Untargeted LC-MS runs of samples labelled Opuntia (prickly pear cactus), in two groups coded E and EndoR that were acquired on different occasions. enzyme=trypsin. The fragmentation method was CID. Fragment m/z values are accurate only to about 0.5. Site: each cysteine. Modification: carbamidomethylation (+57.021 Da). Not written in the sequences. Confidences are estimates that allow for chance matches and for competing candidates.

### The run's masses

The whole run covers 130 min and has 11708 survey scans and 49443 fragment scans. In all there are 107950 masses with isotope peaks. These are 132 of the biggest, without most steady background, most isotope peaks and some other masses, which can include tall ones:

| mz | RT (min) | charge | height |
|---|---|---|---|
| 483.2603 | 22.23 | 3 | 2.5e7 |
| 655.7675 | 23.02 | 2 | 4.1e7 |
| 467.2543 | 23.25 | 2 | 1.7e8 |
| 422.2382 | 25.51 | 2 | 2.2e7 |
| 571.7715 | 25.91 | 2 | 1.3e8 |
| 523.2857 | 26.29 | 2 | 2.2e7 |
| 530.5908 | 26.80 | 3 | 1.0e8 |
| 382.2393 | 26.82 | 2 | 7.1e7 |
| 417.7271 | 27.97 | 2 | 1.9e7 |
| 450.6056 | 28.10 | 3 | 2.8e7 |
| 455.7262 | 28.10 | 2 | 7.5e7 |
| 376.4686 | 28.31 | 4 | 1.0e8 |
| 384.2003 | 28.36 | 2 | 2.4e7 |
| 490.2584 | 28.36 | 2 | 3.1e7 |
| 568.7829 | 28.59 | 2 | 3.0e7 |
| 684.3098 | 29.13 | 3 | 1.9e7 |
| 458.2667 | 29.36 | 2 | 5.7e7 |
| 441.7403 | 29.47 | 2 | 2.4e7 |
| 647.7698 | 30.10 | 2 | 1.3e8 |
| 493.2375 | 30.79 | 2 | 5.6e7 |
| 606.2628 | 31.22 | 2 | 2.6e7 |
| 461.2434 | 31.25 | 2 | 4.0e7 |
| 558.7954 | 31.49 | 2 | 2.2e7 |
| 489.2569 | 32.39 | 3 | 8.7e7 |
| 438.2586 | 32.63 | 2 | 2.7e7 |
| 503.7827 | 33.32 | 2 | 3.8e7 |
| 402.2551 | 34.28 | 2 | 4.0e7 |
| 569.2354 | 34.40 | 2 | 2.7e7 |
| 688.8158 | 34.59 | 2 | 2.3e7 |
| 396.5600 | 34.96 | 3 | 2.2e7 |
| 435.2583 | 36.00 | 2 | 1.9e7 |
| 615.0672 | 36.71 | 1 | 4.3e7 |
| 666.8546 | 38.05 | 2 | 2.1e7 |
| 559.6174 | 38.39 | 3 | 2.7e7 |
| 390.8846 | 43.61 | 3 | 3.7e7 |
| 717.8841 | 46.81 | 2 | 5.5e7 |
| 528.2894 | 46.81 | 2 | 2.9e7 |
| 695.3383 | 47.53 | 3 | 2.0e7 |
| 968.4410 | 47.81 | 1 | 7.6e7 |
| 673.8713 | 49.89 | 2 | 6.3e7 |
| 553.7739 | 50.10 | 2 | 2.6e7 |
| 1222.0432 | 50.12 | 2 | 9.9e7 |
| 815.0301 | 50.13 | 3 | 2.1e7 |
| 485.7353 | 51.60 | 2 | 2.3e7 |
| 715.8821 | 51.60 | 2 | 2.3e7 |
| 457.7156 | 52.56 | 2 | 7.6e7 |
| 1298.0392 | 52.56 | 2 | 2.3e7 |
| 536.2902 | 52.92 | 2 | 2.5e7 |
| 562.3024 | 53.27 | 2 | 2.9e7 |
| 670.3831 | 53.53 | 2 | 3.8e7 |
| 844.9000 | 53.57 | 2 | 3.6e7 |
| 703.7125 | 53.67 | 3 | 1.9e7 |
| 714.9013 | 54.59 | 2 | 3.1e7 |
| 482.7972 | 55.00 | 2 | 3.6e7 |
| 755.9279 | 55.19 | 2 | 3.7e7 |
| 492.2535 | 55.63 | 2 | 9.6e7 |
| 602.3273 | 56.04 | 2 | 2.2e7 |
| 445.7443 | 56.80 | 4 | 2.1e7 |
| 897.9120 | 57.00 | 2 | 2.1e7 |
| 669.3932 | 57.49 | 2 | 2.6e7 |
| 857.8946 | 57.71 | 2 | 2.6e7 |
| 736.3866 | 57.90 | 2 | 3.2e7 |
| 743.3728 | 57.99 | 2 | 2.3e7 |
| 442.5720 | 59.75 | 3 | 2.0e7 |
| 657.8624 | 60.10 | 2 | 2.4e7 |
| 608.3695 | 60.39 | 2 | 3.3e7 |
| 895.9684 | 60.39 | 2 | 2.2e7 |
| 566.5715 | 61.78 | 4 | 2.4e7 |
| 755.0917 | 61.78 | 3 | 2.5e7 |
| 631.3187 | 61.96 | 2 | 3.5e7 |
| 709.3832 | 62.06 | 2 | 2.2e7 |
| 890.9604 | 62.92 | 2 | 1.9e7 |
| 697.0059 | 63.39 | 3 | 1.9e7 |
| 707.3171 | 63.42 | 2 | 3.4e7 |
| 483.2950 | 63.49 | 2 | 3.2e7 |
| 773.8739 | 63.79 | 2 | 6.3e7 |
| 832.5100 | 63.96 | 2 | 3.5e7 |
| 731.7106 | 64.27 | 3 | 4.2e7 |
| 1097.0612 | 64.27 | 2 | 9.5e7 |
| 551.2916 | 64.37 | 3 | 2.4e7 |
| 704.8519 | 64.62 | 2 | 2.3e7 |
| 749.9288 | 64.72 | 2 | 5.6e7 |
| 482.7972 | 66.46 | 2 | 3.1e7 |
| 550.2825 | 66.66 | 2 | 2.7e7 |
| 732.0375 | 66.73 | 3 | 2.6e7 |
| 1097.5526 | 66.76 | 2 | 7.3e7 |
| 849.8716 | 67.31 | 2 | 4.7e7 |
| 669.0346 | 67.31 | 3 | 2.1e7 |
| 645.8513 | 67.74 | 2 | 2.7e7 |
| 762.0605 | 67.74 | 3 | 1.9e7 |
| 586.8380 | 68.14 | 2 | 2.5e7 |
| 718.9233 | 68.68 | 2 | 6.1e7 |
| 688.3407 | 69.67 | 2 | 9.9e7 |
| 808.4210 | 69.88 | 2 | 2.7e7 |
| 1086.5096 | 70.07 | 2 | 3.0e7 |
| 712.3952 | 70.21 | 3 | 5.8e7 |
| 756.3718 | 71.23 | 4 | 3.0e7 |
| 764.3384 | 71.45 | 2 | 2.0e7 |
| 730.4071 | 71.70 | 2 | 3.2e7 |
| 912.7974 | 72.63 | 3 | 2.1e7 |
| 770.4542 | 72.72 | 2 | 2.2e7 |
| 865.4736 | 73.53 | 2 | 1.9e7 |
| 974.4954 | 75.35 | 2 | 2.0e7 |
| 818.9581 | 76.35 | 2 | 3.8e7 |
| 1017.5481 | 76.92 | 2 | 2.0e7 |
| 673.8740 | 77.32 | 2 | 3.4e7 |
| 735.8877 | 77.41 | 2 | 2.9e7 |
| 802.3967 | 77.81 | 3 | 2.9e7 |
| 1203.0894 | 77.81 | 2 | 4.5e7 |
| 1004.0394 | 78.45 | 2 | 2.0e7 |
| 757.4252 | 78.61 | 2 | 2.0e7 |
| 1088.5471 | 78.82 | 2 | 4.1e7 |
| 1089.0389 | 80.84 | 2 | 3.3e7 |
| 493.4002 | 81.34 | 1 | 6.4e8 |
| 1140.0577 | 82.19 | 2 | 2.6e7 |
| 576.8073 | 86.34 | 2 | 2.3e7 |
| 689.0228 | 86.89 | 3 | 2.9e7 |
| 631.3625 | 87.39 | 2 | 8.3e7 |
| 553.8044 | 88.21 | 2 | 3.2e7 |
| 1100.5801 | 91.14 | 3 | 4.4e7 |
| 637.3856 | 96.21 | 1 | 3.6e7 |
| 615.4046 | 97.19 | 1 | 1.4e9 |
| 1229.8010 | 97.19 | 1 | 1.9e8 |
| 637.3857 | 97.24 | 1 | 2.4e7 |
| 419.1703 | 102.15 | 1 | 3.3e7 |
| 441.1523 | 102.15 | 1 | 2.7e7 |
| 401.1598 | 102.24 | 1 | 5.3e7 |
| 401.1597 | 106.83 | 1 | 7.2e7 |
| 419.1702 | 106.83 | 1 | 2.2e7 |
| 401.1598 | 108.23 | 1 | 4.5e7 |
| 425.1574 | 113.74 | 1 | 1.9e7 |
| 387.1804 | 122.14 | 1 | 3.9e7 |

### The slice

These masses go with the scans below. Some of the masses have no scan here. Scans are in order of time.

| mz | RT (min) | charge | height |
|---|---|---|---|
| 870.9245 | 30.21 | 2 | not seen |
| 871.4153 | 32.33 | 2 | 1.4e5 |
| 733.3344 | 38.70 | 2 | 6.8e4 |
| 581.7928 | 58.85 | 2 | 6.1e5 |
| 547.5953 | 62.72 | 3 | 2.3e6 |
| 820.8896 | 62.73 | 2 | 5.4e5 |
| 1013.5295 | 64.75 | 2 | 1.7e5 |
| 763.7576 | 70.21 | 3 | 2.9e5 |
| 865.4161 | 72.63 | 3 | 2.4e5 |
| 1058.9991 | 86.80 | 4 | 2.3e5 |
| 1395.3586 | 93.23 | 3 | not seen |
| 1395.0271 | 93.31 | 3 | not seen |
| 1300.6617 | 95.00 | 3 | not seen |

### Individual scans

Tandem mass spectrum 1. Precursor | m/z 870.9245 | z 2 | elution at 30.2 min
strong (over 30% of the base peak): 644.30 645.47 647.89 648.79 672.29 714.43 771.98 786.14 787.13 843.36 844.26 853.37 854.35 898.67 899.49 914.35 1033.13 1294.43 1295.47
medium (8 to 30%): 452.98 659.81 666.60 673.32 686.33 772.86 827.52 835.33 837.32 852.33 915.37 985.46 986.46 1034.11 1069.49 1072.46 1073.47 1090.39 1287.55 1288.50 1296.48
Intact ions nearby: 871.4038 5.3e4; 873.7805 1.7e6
Top candidate: VVDGPNSSAAGNPDEIAK
Probability correct: 0.99
Fragment ions: 672.29 = y6; 786.14 = y7; 843.36 = y8; 914.35 = y9; 985.46 = y10; 1072.46 = y11; 714.43 = y15 2+; 771.98 = y16 2+; 827.52 = b9; 1069.49 = b12; 673.32 = y6 isotope; 787.13 = y7 isotope; 844.26 = y8 isotope; 915.37 = y9 isotope; 1073.47 = y11 isotope

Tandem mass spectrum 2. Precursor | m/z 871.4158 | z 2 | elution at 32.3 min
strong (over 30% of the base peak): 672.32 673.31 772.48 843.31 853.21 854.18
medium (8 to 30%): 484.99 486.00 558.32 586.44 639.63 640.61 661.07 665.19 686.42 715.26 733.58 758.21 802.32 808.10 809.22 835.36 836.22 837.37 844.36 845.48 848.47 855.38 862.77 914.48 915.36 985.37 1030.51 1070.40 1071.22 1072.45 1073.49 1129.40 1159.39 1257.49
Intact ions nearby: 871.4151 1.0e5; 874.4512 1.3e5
Compared with scan 1, the neutral mass is about 0.98 Da heavier. Recurring here: that scan's y6, y8, y9, y10 and y11.
Top candidate: VVDGPN(+0.98)SSAAGNPDEIAK
Probability correct: 0.90
Fragment ions: 672.32 = y6; 843.31 = y8; 914.48 = y9; 985.37 = y10; 1072.45 = y11; 1159.39 = y12; 686.42 = y14 2+; 772.48 = y16 2+; 1070.40 = b12; 1257.49 = y13-NH3; 844.36 = y8 isotope; 1073.49 = y11 isotope

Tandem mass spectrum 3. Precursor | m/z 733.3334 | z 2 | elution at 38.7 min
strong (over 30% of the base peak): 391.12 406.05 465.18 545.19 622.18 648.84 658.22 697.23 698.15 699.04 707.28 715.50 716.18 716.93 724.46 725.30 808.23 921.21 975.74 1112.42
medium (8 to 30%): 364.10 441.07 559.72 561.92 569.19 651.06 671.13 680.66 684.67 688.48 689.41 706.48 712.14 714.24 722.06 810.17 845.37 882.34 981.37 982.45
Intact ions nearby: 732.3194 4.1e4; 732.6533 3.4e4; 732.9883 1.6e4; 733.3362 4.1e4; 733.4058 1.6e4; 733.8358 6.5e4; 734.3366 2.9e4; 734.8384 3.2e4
Top candidate: SAVDTALADSECAR
Probability correct: 0.90
Fragment ions: 406.05 = y3; 622.18 = y5; 808.23 = y7; 921.21 = y8; 545.19 = b6; 658.22 = b7; 724.46 = parent-H2O 2+

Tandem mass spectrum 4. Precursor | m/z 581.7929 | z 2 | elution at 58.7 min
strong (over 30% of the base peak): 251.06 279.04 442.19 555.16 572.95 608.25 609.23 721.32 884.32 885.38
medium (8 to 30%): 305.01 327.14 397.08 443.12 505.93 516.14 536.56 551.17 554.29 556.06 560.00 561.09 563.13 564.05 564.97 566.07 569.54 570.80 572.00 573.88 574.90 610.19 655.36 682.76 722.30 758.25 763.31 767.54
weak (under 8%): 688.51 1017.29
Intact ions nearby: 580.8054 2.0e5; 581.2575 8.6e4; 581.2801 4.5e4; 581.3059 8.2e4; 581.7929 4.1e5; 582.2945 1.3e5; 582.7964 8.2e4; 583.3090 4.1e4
Top candidate: DYYLGTFGVK
Probability correct: 0.90
Fragment ions: 551.17 = y5; 608.25 = y6; 721.32 = y7; 884.32 = y8; 279.04 = b2; 442.19 = b3; 555.16 = b4; 251.06 = a2; 572.95 = parent-H2O 2+; 443.12 = b3 isotope; 556.06 = b4 isotope; 609.23 = y6 isotope; 722.30 = y7 isotope; 885.38 = y8 isotope

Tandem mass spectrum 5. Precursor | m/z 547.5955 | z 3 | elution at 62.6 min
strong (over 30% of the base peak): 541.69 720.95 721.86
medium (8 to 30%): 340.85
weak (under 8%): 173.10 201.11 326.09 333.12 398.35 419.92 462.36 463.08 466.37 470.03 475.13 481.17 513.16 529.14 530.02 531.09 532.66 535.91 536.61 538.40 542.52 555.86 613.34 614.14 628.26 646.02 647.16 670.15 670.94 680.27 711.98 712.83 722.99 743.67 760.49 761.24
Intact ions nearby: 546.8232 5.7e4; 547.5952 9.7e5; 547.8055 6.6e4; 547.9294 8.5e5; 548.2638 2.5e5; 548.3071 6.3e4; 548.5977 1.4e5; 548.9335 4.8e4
Top candidate: SLTNDWEDPLHWK
Probability correct: 0.99
Fragment ions: 340.85 = y5 2+; 398.35 = y6 2+; 555.86 = y8 2+; 670.15 = y10 2+; 720.95 = y11 2+; 201.11 = b2; 513.16 = b5-H2O; 173.10 = a2; 541.69 = parent-H2O 3+

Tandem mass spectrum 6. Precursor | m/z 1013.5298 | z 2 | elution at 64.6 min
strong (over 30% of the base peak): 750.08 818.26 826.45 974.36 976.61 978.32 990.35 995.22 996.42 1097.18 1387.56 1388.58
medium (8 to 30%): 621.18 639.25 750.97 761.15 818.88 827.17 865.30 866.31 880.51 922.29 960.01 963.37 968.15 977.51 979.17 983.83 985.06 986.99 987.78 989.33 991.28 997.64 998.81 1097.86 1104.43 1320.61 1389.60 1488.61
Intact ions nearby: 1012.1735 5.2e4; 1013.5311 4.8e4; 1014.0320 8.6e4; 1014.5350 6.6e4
Top candidate: VPVLETPEGPVFESN(+0.98)AIAR
Probability correct: 0.55
Close rivals: none of these [0.45]
Fragment ions: 761.15 = y7; 1104.43 = y10; 1387.56 = y13; 1488.61 = y14; 639.25 = b6; 865.30 = b8; 922.29 = b9; 989.33 = y9-H2O; 621.18 = b6-H2O; 1388.58 = y13 isotope

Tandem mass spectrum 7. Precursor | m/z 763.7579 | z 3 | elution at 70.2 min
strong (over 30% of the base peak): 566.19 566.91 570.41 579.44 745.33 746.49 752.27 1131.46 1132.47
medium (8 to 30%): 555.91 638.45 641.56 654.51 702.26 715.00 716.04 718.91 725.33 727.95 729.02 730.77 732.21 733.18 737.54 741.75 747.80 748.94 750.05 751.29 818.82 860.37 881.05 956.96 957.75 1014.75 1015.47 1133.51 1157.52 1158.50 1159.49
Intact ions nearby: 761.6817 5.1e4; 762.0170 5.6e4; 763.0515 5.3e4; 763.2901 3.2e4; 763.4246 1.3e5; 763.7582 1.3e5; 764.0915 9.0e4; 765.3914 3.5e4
Top candidate: FKATDSPLPTVPGYDVAGLVIK with an M+1 precursor
Probability correct: 0.60
Close rivals: none of these [0.40]
Fragment ions: 1131.46 = y11; 566.19 = y11 2+; 715.00 = y14 2+; 860.37 = b8; 1157.52 = b11; 579.44 = b11 2+; 1015.47 = b20 2+; 570.41 = b11-H2O 2+

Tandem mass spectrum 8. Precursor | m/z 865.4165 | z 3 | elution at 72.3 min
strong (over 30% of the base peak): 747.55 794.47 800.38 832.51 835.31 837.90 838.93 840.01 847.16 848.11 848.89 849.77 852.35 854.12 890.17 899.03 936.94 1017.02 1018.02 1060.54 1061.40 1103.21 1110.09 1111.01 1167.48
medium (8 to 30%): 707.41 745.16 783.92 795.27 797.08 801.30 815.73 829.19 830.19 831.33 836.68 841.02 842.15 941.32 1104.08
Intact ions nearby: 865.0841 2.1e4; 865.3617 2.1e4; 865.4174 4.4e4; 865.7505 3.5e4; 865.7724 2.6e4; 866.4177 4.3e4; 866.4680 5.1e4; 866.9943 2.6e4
Top candidate: FNIVSPGADMTIYFPYSEETRR with an M+1 precursor
Probability correct: 0.40
Close rivals: FN(+0.98)IVSPGADMTIYFPYSEETRR [0.20]; none of these [0.40]
The extra dalton could be deamidation or an isotope peak.
Fragment ions, assuming the first: 847.16 = y13 2+; 1060.54 = y18 2+; 707.41 = y18 3+; 1110.09 = y19 2+; 1017.02 = y17 2+ or b18 2+

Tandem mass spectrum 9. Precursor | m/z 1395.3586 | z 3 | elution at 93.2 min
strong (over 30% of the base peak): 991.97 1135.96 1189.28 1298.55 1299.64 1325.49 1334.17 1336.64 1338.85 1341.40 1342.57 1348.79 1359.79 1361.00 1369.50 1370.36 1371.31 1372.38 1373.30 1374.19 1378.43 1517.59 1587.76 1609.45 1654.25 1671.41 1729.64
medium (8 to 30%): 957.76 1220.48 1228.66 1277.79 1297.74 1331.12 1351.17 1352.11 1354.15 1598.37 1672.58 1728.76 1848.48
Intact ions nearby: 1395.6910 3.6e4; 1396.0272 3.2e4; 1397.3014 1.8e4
Top candidate: no confident match

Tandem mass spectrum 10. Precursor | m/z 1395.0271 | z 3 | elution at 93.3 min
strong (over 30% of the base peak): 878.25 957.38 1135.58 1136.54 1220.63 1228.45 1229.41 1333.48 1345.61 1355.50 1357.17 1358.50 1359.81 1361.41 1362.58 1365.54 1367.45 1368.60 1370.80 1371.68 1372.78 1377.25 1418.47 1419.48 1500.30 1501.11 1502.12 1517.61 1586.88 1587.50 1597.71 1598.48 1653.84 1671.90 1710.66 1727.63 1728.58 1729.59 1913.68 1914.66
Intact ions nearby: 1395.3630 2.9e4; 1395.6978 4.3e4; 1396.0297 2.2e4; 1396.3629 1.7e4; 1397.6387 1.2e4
Top candidate: FSNYEAWLGDPTHIGPSAQVVWPIVGQEILNGDVGGGFR
Probability correct: 0.60
Close rivals: none of these [0.40]
Fragment ions: 878.25 = y9; 1418.47 = y14; 1517.61 = y15; 1501.11 = y29 2+; 1586.88 = y31 2+; 1135.58 = b21 2+; 1228.45 = b22 2+; 1710.66 = b31 2+; 1333.48 = y26 2+ or b24 2+

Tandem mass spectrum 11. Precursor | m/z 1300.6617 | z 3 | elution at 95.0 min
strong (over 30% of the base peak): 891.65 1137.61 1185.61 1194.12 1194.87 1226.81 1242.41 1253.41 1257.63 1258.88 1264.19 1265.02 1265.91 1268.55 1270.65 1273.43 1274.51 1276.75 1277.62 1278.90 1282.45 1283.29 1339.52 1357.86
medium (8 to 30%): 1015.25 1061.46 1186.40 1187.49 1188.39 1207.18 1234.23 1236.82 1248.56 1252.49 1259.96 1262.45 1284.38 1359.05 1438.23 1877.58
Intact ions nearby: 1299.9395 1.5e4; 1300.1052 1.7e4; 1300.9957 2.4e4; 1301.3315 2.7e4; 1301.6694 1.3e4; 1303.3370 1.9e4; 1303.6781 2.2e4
Top candidate: unidentified

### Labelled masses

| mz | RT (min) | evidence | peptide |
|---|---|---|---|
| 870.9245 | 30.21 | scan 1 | VVDGPNSSAAGNPDEIAK |
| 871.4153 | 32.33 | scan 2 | VVDGPN(+0.98)SSAAGNPDEIAK |
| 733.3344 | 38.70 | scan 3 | SAVDTALADSECAR |
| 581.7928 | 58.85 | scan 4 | DYYLGTFGVK |
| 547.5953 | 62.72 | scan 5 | SLTNDWEDPLHWK |
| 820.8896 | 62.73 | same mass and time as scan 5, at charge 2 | SLTNDWEDPLHWK |
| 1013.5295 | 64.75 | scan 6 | VPVLETPEGPVFESN(+0.98)AIAR (uncertain) |
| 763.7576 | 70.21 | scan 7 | FKATDSPLPTVPGYDVAGLVIK with an M+1 precursor (uncertain) |
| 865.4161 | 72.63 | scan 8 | FNIVSPGADMTIYFPYSEETRR with an M+1 precursor (only a guess) |
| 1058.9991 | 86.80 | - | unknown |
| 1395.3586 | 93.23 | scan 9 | unknown |
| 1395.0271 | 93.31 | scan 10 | FSNYEAWLGDPTHIGPSAQVVWPIVGQEILNGDVGGGFR (uncertain) |
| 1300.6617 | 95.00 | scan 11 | unknown |